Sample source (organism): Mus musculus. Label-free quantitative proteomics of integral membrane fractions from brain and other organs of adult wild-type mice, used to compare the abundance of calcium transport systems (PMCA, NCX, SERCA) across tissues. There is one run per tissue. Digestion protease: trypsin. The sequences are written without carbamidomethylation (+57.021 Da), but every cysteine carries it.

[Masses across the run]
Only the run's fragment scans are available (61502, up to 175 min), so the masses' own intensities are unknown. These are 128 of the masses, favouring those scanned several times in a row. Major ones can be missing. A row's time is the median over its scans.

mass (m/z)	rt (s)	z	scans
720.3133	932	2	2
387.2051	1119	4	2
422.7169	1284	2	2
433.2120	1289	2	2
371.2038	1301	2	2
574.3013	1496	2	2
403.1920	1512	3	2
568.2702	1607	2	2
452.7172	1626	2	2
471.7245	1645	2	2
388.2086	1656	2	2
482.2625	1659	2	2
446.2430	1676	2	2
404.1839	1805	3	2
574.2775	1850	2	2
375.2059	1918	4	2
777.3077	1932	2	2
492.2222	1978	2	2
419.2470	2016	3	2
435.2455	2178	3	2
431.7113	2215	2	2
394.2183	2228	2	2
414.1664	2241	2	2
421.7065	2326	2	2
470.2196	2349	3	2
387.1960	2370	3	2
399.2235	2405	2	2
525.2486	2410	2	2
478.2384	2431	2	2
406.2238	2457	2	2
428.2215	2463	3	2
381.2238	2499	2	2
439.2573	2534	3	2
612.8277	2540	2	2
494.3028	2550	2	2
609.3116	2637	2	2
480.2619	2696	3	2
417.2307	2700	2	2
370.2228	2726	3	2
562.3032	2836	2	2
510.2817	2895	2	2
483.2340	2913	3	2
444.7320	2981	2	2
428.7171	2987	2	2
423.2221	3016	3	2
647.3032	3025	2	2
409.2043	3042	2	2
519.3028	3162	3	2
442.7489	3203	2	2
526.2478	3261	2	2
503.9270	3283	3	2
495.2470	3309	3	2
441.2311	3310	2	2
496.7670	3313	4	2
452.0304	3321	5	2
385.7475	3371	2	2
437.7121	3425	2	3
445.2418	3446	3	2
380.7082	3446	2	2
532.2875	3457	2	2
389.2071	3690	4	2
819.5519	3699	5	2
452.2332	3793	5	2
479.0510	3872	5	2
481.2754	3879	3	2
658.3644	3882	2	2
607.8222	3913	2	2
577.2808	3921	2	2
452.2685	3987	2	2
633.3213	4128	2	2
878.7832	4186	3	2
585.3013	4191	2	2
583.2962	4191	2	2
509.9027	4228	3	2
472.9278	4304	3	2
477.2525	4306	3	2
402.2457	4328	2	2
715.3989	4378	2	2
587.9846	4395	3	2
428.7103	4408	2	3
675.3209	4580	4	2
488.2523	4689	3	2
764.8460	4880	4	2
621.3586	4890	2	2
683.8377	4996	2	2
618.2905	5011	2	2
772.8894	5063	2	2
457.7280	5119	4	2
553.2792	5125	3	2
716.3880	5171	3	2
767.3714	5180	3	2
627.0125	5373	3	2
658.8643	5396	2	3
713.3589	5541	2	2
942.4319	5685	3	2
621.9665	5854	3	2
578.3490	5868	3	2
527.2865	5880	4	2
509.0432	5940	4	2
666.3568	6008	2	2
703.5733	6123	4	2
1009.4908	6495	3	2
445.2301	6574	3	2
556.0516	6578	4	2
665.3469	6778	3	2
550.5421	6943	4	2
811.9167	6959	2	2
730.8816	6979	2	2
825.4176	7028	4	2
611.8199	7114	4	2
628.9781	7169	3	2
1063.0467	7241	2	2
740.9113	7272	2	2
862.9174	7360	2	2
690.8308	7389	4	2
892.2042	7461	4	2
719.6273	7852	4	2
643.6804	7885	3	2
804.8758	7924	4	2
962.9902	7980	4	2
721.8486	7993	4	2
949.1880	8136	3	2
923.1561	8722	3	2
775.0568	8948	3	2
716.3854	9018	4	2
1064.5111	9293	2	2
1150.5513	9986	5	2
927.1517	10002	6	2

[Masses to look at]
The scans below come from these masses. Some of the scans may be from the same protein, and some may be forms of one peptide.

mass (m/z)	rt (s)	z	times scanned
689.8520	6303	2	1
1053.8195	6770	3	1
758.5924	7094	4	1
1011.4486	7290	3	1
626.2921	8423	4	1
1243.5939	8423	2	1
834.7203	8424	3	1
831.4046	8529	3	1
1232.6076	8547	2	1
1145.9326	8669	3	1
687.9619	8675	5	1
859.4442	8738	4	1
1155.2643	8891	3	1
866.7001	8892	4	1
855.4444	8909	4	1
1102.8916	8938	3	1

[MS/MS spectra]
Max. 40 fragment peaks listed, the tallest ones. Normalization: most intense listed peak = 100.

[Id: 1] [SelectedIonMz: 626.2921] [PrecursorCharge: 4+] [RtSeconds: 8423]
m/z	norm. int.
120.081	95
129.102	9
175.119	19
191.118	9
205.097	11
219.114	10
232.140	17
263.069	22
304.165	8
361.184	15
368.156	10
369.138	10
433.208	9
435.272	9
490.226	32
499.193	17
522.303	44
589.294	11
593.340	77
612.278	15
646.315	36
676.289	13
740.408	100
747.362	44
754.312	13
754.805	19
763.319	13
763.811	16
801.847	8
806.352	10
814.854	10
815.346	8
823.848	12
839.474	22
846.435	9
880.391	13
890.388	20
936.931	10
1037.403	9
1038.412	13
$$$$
Rank 1: QAADMILLDDNFASIVTGVEEGR plus a calcium ion in place of two protons (+37.947 Da), site not determined
Match confidence: highly likely, 90%
From: Sodium/potassium-transporting ATPase subunit alpha-3 (Atp1a3, Q6PIC6) (or a close relative)
Peak assignments: Imm-F at 120.081, y7 at 747.362, y6 at 646.315, y4 at 490.226, y1 at 175.119, y2 at 232.140, b5-H2O at 499.193, y3 at 361.184, b6-H2O at 612.278, y16^2 at 880.391, y15^2 at 823.848, y5 at 589.294, b4-NH3 at 369.138, internal-FA at 219.114, b4-H2O at 368.156, y15-H2O^2 at 814.854, y17^2 at 936.931, y8 at 846.435, internal-FA-CO at 191.118, y15-NH3^2 at 815.346

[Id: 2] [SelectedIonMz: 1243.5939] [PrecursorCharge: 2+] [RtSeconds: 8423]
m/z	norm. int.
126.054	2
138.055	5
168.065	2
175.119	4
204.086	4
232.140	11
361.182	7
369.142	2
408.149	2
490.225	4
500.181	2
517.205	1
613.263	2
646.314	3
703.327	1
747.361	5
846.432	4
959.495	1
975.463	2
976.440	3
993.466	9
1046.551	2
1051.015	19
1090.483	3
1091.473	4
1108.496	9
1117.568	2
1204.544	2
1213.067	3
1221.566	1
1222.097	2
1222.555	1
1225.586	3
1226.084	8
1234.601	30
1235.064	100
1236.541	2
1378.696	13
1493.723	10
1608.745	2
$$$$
Against scan 1, the neutral mass is about 15.97 Da lighter. The peaks in common include that scan's y1, y2, y3, y4, y6, y7 and y8.
Rank 1: QAADMILLDDNFASIVTGVEEGR with a sodium ion in place of a proton (+21.982 Da); the site is not settled
Match confidence: highly likely, 90%
From: Sodium/potassium-transporting ATPase subunit alpha-3 (Atp1a3, Q6PIC6) (or a close relative)
Peak assignments: precursor-H2O^2 at 1234.601, y13 at 1378.696, y2 at 232.140, y14 at 1493.723, b10 at 1108.496, b9 at 993.466, y3 at 361.182, y7 at 747.361, b10-NH3 at 1091.473, y1 at 175.119, y8 at 846.432, y4 at 490.225, b9-NH3 at 976.440, y6 at 646.314, b10-H2O at 1090.483, b9-H2O at 975.463, b4 at 408.149, y10 at 1046.551, y15 at 1608.745

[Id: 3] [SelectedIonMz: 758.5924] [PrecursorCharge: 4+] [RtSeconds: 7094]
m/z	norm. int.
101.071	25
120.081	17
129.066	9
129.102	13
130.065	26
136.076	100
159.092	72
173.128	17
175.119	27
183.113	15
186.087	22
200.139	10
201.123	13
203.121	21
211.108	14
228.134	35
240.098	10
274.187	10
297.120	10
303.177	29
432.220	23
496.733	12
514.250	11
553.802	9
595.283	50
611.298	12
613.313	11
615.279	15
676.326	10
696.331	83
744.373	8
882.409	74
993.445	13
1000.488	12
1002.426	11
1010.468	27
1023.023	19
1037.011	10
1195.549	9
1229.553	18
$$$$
Rank 1: LNWDDRTVNDLEDSYGQQWTYEQR
Match confidence: highly likely, 90%
From: Sodium/potassium-transporting ATPase subunit alpha-3 (Atp1a3, Q6PIC6)
Peak assignments: Imm-Y at 136.076, y5 at 696.331, y6 at 882.409, Imm-W at 159.092, y4 at 595.283, b2 at 228.134, y2 at 303.177, y7 at 1010.468, y1 at 175.119, Imm-Q at 101.071, y3 at 432.220, internal-GQ at 186.087, b10 at 1229.553, internal-TV-CO at 173.128, internal-TV-H2O at 183.113, b10^2 at 615.279, b2-NH3 at 211.108, internal-TV at 201.123, y7-NH3 at 993.445, y7-H2O^2 at 496.733, b8 at 1000.488, a2 at 200.139, y9 at 1195.549

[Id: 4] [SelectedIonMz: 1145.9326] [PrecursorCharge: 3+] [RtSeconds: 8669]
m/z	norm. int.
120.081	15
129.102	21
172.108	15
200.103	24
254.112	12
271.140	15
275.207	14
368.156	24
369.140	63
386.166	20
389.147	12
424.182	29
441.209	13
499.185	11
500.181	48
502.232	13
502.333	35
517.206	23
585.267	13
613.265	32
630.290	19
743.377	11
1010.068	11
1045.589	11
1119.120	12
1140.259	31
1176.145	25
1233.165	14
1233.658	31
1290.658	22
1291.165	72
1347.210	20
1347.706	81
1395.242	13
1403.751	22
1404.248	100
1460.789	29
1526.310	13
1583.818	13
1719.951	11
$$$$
Compared with scan 1, the neutral mass is about 933.64 Da heavier. Moved by the same mass, divided by the ion's charge: that scan's y15^2 to 1290.658 (y23^2 here), y16^2 to 1347.210 (y24^2 here), y17^2 to 1403.751 (y25^2 here).
Rank 1: QAADMILLDDNFASIVTGVEEGRLIFDNLKK
Match confidence: highly likely, 90%
From: Sodium/potassium-transporting ATPase subunit alpha-3 (Atp1a3, Q6PIC6) (or a close relative)
Peak assignments: b4-NH3 at 369.140, b5-NH3 at 500.181, y4 at 502.333, b6-NH3 at 613.265, precursor-NH3^3 at 1140.259, y22^2+i at 1233.658, b2 at 200.103, b4-H2O at 368.156, b5 at 517.206, y23^2 at 1290.658, y25^2 at 1403.751, y1-H2O at 129.102, y24^2 at 1347.210, b4 at 386.166, b6 at 630.290, b3 at 271.140, a2 at 172.108, Imm-F at 120.081, y22^2 at 1233.165, y2 at 275.207, y25-NH3^2 at 1395.242, internal-AADM at 389.147, b3-NH3 at 254.112, b7 at 743.377

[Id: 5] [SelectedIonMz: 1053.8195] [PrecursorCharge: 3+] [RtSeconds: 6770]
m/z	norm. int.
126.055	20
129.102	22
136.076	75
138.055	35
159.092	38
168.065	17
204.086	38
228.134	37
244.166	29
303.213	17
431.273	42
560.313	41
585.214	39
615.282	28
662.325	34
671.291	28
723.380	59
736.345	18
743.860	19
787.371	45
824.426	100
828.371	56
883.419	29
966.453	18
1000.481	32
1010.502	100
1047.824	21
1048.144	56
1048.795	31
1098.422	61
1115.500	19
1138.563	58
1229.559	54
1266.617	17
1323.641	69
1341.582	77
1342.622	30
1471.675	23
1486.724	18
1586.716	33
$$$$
Against scan 3, this peptide measures about 128.10 Da heavier. The peaks in common include that scan's b2, b8, b10 and b10^2. Shifted by that mass: scan 3's y1 to 303.213 (y2 here), y2 to 431.273 (y3 here), y3 to 560.313 (y4 here), y4 to 723.380 (y5 here), y5 to 824.426 (y6 here).
Rank 1: LNWDDRTVNDLEDSYGQQWTYEQRK
Match confidence: almost certain, 99%
From: Sodium/potassium-transporting ATPase subunit alpha-3 (Atp1a3, Q6PIC6)
Peak assignments: y7 at 1010.502, y6 at 824.426, Imm-Y at 136.076, y10 at 1323.641, y5 at 723.380, y8 at 1138.563, precursor-NH3^3 at 1048.144, b14-H2O^2 at 828.371, b10 at 1229.559, y12^2 at 787.371, y3 at 431.273, y4 at 560.313, Imm-W at 159.092, b2 at 228.134, y10^2 at 662.325, b13 at 1586.716, b8 at 1000.481, b11 at 1342.622, b7-H2O at 883.419, b10^2 at 615.282, b12 at 1471.675, y1-H2O at 129.102, precursor-H2O^3 at 1047.824, y11^2 at 743.860, b12^2 at 736.345, y11 at 1486.724, y9 at 1266.617, y2 at 303.213

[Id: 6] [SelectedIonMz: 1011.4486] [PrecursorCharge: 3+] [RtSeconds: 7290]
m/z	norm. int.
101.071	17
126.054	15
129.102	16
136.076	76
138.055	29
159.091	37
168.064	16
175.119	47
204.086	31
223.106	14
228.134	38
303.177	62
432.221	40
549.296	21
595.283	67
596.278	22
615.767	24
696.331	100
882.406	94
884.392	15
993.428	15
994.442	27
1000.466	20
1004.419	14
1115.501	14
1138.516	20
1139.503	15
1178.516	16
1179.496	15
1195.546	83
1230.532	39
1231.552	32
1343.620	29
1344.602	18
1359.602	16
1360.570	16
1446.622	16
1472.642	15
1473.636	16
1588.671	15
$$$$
Against scan 3, the neutral mass is about 0.98 Da heavier. Recurring here: that scan's b8, y1, y2, y3, y4, y5, y6 and y9. Shifted by that mass, divided by the ion's charge: that scan's b10 to 1230.532, b10^2 to 615.767.
Rank 1: LNWDDRTVN[Deamidated]DLEDSYGQQWTYEQR
Match confidence: highly likely, 95%
From: Sodium/potassium-transporting ATPase subunit alpha-3 (Atp1a3, Q6PIC6)
Peak assignments: y5 at 696.331, y6 at 882.406, y9 at 1195.546, Imm-Y at 136.076, y4 at 595.283, y2 at 303.177, y1 at 175.119, y3 at 432.221, b10 at 1230.532, b2 at 228.134, Imm-W at 159.091, b11 at 1343.620, b10^2 at 615.767, b8 at 1000.466, y8 at 1138.516, Imm-Q at 101.071, b12+i at 1473.636, y9-NH3 at 1178.516, b7-NH3 at 884.392, y7-NH3 at 993.428, b12 at 1472.642, b9 at 1115.501

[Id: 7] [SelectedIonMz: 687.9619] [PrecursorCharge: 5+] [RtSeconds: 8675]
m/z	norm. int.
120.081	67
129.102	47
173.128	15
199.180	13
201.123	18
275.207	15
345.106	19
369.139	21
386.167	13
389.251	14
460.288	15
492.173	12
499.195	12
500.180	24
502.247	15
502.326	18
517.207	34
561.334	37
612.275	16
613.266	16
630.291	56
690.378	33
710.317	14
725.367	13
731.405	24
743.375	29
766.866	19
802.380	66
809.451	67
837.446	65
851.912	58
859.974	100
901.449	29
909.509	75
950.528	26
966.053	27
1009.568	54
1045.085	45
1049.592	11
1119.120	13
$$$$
The same neutral mass as scan 4, at another charge and at about the same time. Recurring here: scan 4's b4, b5, b6, b7 and y2.
Rank 1: QAADMILLDDNFASIVTGVEEGRLIFDNLKK
Match confidence: highly likely, 90%
From: Sodium/potassium-transporting ATPase subunit alpha-3 (Atp1a3, Q6PIC6) (or a close relative)
Peak assignments: y15^2 at 859.974, y16^2 at 909.509, Imm-F at 120.081, y14^2 at 809.451, b6 at 630.291, y18^2 at 1009.568, y1-H2O at 129.102, y19^2 at 1045.085, b5 at 517.207, b7 at 743.375, y17^2 at 966.053, y12^2 at 731.405, b5-NH3 at 500.180, b4-NH3 at 369.139, internal-DDN at 345.106, internal-SI at 201.123, b6-H2O at 612.275, b6-NH3 at 613.266, internal-SI-CO at 173.128, y2 at 275.207, b7-H2O at 725.367, b4 at 386.167, internal-DDNF at 492.173, b5-H2O at 499.195
Another precursor seems to contribute: IKEDEDDKTVMDLAVVLFETATLR, charge 4, m/z 688.61; its peaks: y3 at 389.251, y4 at 460.288, y5 at 561.334, y6 at 690.378, y7 at 837.446, y8 at 950.528, y9 at 1049.592

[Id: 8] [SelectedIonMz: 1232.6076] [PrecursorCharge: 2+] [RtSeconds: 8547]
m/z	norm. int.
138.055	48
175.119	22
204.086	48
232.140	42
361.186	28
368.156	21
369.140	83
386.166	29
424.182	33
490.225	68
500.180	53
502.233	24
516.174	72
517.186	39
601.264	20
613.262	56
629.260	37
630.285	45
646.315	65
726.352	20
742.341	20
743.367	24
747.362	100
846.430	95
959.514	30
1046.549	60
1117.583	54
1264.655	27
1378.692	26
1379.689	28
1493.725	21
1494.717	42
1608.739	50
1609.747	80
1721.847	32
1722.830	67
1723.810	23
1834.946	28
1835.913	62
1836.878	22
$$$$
Against scan 2, this peptide measures about 21.97 Da lighter. The peaks in common include scan 2's y4, y6, y7, y8, y10, y13, y14 and y15. Shifted by that mass: scan 2's b4 to 386.166.
Rank 1: QAADMILLDDNFASIVTGVEEGR
Match confidence: almost certain, 99%
From: Sodium/potassium-transporting ATPase subunit alpha-3 (Atp1a3, Q6PIC6) (or a close relative)
Peak assignments: y7 at 747.362, y8 at 846.430, b4-NH3 at 369.140, y15+i at 1609.747, y4 at 490.225, y6 at 646.315, y10 at 1046.549, b6-NH3 at 613.262, y11 at 1117.583, b5-NH3 at 500.180, y15 at 1608.739, b6 at 630.285, y2 at 232.140, y16 at 1721.847, y9 at 959.514, b4 at 386.166, y13+i at 1379.689, y3 at 361.186, y12 at 1264.655, y13 at 1378.692, b7 at 743.367, y1 at 175.119, b4-H2O at 368.156, y14 at 1493.725, b7-NH3 at 726.352

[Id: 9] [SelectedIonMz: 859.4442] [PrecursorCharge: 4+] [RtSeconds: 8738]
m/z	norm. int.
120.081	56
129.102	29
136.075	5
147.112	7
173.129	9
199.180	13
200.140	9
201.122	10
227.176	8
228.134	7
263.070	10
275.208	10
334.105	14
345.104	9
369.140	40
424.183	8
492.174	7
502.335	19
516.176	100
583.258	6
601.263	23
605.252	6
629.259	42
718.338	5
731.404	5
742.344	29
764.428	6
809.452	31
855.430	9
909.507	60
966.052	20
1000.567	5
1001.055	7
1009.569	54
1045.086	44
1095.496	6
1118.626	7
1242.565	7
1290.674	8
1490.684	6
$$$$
Against scan 7, the neutral mass is about 1.03 Da lighter. The peaks in common include scan 7's y2, y12^2, y14^2, y16^2, y17^2, y18^2 and y19^2. Moved by the same mass: that scan's b5 to 516.176, b6 to 629.259, b7 to 742.344.
Rank 1: [Gln->pyro-Glu]-QAADM[Oxidation]ILLDDNFASIVTGVEEGRLIFDNLKK
Match confidence: almost certain, 99%
From: Sodium/potassium-transporting ATPase subunit alpha-3 (Atp1a3, Q6PIC6) (or a close relative)
Peak assignments: b5 at 516.176, y16^2 at 909.507, Imm-F at 120.081, y18^2 at 1009.569, y19^2 at 1045.086, b6 at 629.259, b4 at 369.140, y14^2 at 809.452, y1-H2O at 129.102, b7 at 742.344, a6 at 601.263, y17^2 at 966.052, y4 at 502.335, internal-ADM[Oxidation] at 334.105, internal-IL-CO at 199.180, y2 at 275.208, internal-DM[Oxidation] at 263.070, internal-SI at 201.122, b8 at 855.430, internal-NL-CO at 200.140, internal-SI-CO at 173.129, internal-DDN at 345.104, y23^2 at 1290.674, internal-IL at 227.176, y20^2 at 1118.626, internal-DDNF at 492.174, y18-NH3^2 at 1001.055, y1 at 147.112, internal-NL at 228.134, y6 at 764.428, y18-H2O^2 at 1000.567, y12^2 at 731.404

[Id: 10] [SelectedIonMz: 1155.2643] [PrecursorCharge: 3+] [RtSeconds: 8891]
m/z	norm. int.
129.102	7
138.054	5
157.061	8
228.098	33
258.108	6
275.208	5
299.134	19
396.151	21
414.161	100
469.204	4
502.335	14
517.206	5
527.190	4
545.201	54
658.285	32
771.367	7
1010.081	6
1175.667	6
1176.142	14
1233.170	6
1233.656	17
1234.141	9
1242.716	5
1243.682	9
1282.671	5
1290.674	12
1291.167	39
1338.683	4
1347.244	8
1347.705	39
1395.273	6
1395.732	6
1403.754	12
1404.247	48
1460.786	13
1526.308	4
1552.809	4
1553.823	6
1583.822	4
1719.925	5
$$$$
Rank 1: [Formyl]-QAADMILLDDNFASIVTGVEEGRLIFDNLKK
Match confidence: about even, 40%
From: Sodium/potassium-transporting ATPase subunit alpha-3 (Atp1a3, Q6PIC6) (or a close relative), if the peptide is right
Peak assignments: b4 at 414.161, b5 at 545.201, b2 at 228.098, b6 at 658.285, b4-H2O at 396.151, b3 at 299.134, y4 at 502.335, y23^2 at 1290.674, y25^2 at 1403.754, b1 at 157.061, y1-H2O at 129.102, b7 at 771.367, internal-AAD at 258.108, y2 at 275.208, a5 at 517.206, b5-H2O at 527.190

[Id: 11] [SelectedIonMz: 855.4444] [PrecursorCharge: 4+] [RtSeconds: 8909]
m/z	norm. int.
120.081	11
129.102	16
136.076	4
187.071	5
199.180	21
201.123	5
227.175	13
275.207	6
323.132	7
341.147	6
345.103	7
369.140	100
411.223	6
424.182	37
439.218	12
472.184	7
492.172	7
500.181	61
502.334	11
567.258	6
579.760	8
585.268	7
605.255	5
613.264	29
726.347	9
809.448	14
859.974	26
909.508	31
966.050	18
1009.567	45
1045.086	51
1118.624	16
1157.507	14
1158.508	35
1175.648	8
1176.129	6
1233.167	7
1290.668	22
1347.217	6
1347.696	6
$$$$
Against scan 9, the neutral mass is about 16.00 Da lighter. Shared peaks include that scan's y4, y14^2, y16^2, y17^2, y18^2, y19^2, y20^2 and y23^2. Moved by the same mass: scan 9's b5 to 500.181, b6 to 613.264, b7 to 726.347.
Rank 1: [Gln->pyro-Glu]-QAADMILLDDNFASIVTGVEEGRLIFDNLKK
Match confidence: almost certain, 99%
From: Sodium/potassium-transporting ATPase subunit alpha-3 (Atp1a3, Q6PIC6) (or a close relative)
Peak assignments: b4 at 369.140, b5 at 500.181, y19^2 at 1045.086, y18^2 at 1009.567, y16^2 at 909.508, b6 at 613.264, y15^2 at 859.974, y23^2 at 1290.668, internal-IL-CO at 199.180, y17^2 at 966.050, y1-H2O at 129.102, y20^2 at 1118.624, y14^2 at 809.448, internal-IL at 227.175, y4 at 502.334, Imm-F at 120.081, b7 at 726.347, y21^2 at 1175.648, a5 at 472.184, internal-DDN at 345.103, internal-DDNF at 492.172, a6 at 585.268, y24^2 at 1347.217, a4 at 341.147, y2 at 275.207, internal-SI at 201.123, internal-AD at 187.071

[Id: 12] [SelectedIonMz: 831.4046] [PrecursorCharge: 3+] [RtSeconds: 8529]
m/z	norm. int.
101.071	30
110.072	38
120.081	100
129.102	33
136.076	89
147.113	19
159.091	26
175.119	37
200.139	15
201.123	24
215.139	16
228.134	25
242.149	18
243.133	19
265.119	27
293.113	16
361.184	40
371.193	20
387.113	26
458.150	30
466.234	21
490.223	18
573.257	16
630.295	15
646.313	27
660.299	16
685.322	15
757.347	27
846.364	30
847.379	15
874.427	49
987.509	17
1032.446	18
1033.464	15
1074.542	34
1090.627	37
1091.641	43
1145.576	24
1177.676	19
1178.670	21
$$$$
Rank 1: QAADMILLDDNFASIVT[Formyl]GVEEGR
Match confidence: about even, 40%
From: Sodium/potassium-transporting ATPase subunit alpha-3 (Atp1a3, Q6PIC6) (or a close relative), if the peptide is right
Peak assignments: Imm-F at 120.081, y8 at 874.427, y3 at 361.184, y1 at 175.119, y10 at 1074.542, a1 at 101.071, y7-H2O at 757.347, y6 at 646.313, y11 at 1145.576, y4 at 490.223, y9 at 987.509, b6 at 630.295

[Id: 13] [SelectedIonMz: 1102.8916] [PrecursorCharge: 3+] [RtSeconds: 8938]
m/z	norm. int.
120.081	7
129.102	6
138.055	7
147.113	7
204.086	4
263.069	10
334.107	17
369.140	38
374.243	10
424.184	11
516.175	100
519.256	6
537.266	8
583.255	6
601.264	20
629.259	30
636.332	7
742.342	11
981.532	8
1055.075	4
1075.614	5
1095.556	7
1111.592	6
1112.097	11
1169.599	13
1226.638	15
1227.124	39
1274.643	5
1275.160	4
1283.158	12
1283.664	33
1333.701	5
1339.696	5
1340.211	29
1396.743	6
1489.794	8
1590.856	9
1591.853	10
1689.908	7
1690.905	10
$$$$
Compared with scan 9, the neutral mass is about 128.09 Da lighter. Recurring here: that scan's b4, b5, b6, b7 and y1. Moved by the same mass: scan 9's y4 to 374.243 (y3 here), y6 to 636.332 (y5 here).
Rank 1: [Gln->pyro-Glu]-QAADM[Oxidation]ILLDDNFASIVTGVEEGRLIFDNLK
Match confidence: highly likely, 90%
From: Sodium/potassium-transporting ATPase subunit alpha-3 (Atp1a3, Q6PIC6) (or a close relative)
Peak assignments: b5 at 516.175, b4 at 369.140, y23^2+i at 1283.664, b6 at 629.259, a6 at 601.264, internal-ADM[Oxidation] at 334.107, y23^2 at 1283.158, b7 at 742.342, y20^2+i at 1112.097, y15+i at 1690.905, y14+i at 1591.853, internal-DM[Oxidation] at 263.069, y3 at 374.243, y14 at 1590.856, y13 at 1489.794, y5 at 636.332, y15 at 1689.908, Imm-F at 120.081, y1 at 147.113, y20^2 at 1111.592, y1-H2O at 129.102, y23-NH3^2 at 1274.643, y9 at 1075.614, y11 at 1333.701, y24^2 at 1339.696

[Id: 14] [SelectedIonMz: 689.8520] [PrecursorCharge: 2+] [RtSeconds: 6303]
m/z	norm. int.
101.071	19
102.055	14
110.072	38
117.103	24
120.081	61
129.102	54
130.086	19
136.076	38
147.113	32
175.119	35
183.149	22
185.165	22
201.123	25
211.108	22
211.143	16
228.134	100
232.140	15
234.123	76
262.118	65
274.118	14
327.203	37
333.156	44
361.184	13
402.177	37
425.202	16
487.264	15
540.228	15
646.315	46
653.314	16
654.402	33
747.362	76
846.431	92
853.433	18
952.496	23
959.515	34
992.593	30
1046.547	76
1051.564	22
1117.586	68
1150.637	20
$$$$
Against scan 8, this peptide measures about 1085.51 Da lighter. The peaks in common include that scan's y2, y3, y6, y7, y8, y9, y10 and y11.
Rank 1: NFASIVTGVEEGR
Match confidence: almost certain, 99%
From: Sodium/potassium-transporting ATPase subunit alpha-3 (Atp1a3, Q6PIC6) (or a close relative)
Peak assignments: y8 at 846.431, a2 at 234.123, y10 at 1046.547, y7 at 747.362, y11 at 1117.586, b2 at 262.118, Imm-F at 120.081, y6 at 646.315, b3 at 333.156, b4-H2O at 402.177, y1 at 175.119, y9 at 959.515, internal-SI at 201.123, y2 at 232.140, Imm-E at 102.055, y3 at 361.184

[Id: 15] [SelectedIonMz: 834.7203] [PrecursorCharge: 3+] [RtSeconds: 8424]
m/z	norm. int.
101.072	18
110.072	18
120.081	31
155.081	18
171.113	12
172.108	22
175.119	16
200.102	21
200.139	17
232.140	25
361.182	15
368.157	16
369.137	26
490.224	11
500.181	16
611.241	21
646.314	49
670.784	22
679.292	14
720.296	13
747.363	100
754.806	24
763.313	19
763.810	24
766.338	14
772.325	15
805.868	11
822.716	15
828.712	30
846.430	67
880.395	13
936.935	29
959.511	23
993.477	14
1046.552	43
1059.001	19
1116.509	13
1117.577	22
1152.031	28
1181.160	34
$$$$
Same neutral mass as scan 1, at another charge and at about the same time. Recurring here: scan 1's y2, y3, y4, y6, y7, y8, y16^2 and y17^2.
Rank 1: QAADMILLDDNFASIVTGVEEGR with a calcium ion in place of two protons (+37.947 Da) (unlocalised)
Match confidence: highly likely, 90%
From: Sodium/potassium-transporting ATPase subunit alpha-3 (Atp1a3, Q6PIC6) (or a close relative)
Peak assignments: y7 at 747.363, y8 at 846.430, y6 at 646.314, y10 at 1046.552, Imm-F at 120.081, precursor-H2O^3 at 828.712, y17^2 at 936.935, y21^2 at 1152.031, b4-NH3 at 369.137, y2 at 232.140, y9 at 959.511, a2 at 172.108, y11 at 1117.577, b2 at 200.102, y19^2 at 1059.001, a1 at 101.072, y1 at 175.119, b4-H2O at 368.157, b5-NH3 at 500.181, y3 at 361.182, y18^2 at 993.477, y16^2 at 880.395, y20^2 at 1116.509, y4 at 490.224

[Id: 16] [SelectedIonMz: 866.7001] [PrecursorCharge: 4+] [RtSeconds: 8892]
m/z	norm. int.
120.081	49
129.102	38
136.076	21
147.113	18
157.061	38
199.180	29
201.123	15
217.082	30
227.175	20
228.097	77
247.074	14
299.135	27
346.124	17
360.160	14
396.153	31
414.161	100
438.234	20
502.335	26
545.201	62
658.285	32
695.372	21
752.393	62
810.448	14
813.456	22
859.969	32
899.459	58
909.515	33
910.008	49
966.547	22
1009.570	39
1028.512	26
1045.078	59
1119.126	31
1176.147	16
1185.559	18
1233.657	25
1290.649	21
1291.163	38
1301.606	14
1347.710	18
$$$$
Rank 1: [Formyl]-QAADMILLDDNFASIVTGVEEGRLIFDNLKK
Match confidence: about even, 40%
From: Sodium/potassium-transporting ATPase subunit alpha-3 (Atp1a3, Q6PIC6) (or a close relative), if the peptide is right
Peak assignments: b4 at 414.161, b2 at 228.097, b5 at 545.201, y19^2 at 1045.078, Imm-F at 120.081, y18^2 at 1009.570, b1 at 157.061, y1-H2O at 129.102, y16^2 at 909.515, b6 at 658.285, y15^2 at 859.969, b4-H2O at 396.153, internal-IL-CO at 199.180, b3 at 299.135, y4 at 502.335, y23^2 at 1290.649, internal-IL at 227.175, y1 at 147.113, internal-SI at 201.123, internal-DM at 247.074, internal-DMI at 360.160

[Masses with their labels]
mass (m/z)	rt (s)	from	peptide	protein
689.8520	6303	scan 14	NFASIVTGVEEGR	Atp1a3 (or a close relative)
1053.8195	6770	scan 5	LNWDDRTVNDLEDSYGQQWTYEQRK	Atp1a3
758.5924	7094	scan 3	LNWDDRTVNDLEDSYGQQWTYEQR	Atp1a3
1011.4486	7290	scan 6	LNWDDRTVN[Deamidated]DLEDSYGQQWTYEQR	Atp1a3
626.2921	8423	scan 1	QAADMILLDDNFASIVTGVEEGR with a calcium ion in place of two protons (+37.947 Da); the site is not settled	Atp1a3 (or a close relative)
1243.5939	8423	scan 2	QAADMILLDDNFASIVTGVEEGR plus a sodium ion in place of a proton (+21.982 Da), site not determined	Atp1a3 (or a close relative)
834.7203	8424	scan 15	QAADMILLDDNFASIVTGVEEGR plus a calcium ion in place of two protons (+37.947 Da), site not determined	Atp1a3 (or a close relative)
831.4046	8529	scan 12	QAADMILLDDNFASIVT[Formyl]GVEEGR (only a guess)	Atp1a3 (or a close relative), if the peptide is right
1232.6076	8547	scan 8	QAADMILLDDNFASIVTGVEEGR	Atp1a3 (or a close relative)
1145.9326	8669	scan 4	QAADMILLDDNFASIVTGVEEGRLIFDNLKK	Atp1a3 (or a close relative)
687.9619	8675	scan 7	QAADMILLDDNFASIVTGVEEGRLIFDNLKK	Atp1a3 (or a close relative)
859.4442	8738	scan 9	[Gln->pyro-Glu]-QAADM[Oxidation]ILLDDNFASIVTGVEEGRLIFDNLKK	Atp1a3 (or a close relative)
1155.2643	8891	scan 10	[Formyl]-QAADMILLDDNFASIVTGVEEGRLIFDNLKK (only a guess)	Atp1a3 (or a close relative), if the peptide is right
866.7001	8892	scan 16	[Formyl]-QAADMILLDDNFASIVTGVEEGRLIFDNLKK (only a guess)	Atp1a3 (or a close relative), if the peptide is right
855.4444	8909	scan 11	[Gln->pyro-Glu]-QAADMILLDDNFASIVTGVEEGRLIFDNLKK	Atp1a3 (or a close relative)
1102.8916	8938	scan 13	[Gln->pyro-Glu]-QAADM[Oxidation]ILLDDNFASIVTGVEEGRLIFDNLK	Atp1a3 (or a close relative)

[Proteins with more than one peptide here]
- Scans 1, 2, 3, 4, 5, 6, 7, 8, 9, 11, 13, 14 and 15: 6 peptides of Sodium/potassium-transporting ATPase subunit alpha-3 (Atp1a3, Q6PIC6). These scans cover residues 734-764 and 878-902 of its 1013 residues. 4 of the peptides could also come from a close relative. Scans 10, 12 and 16 may belong here too.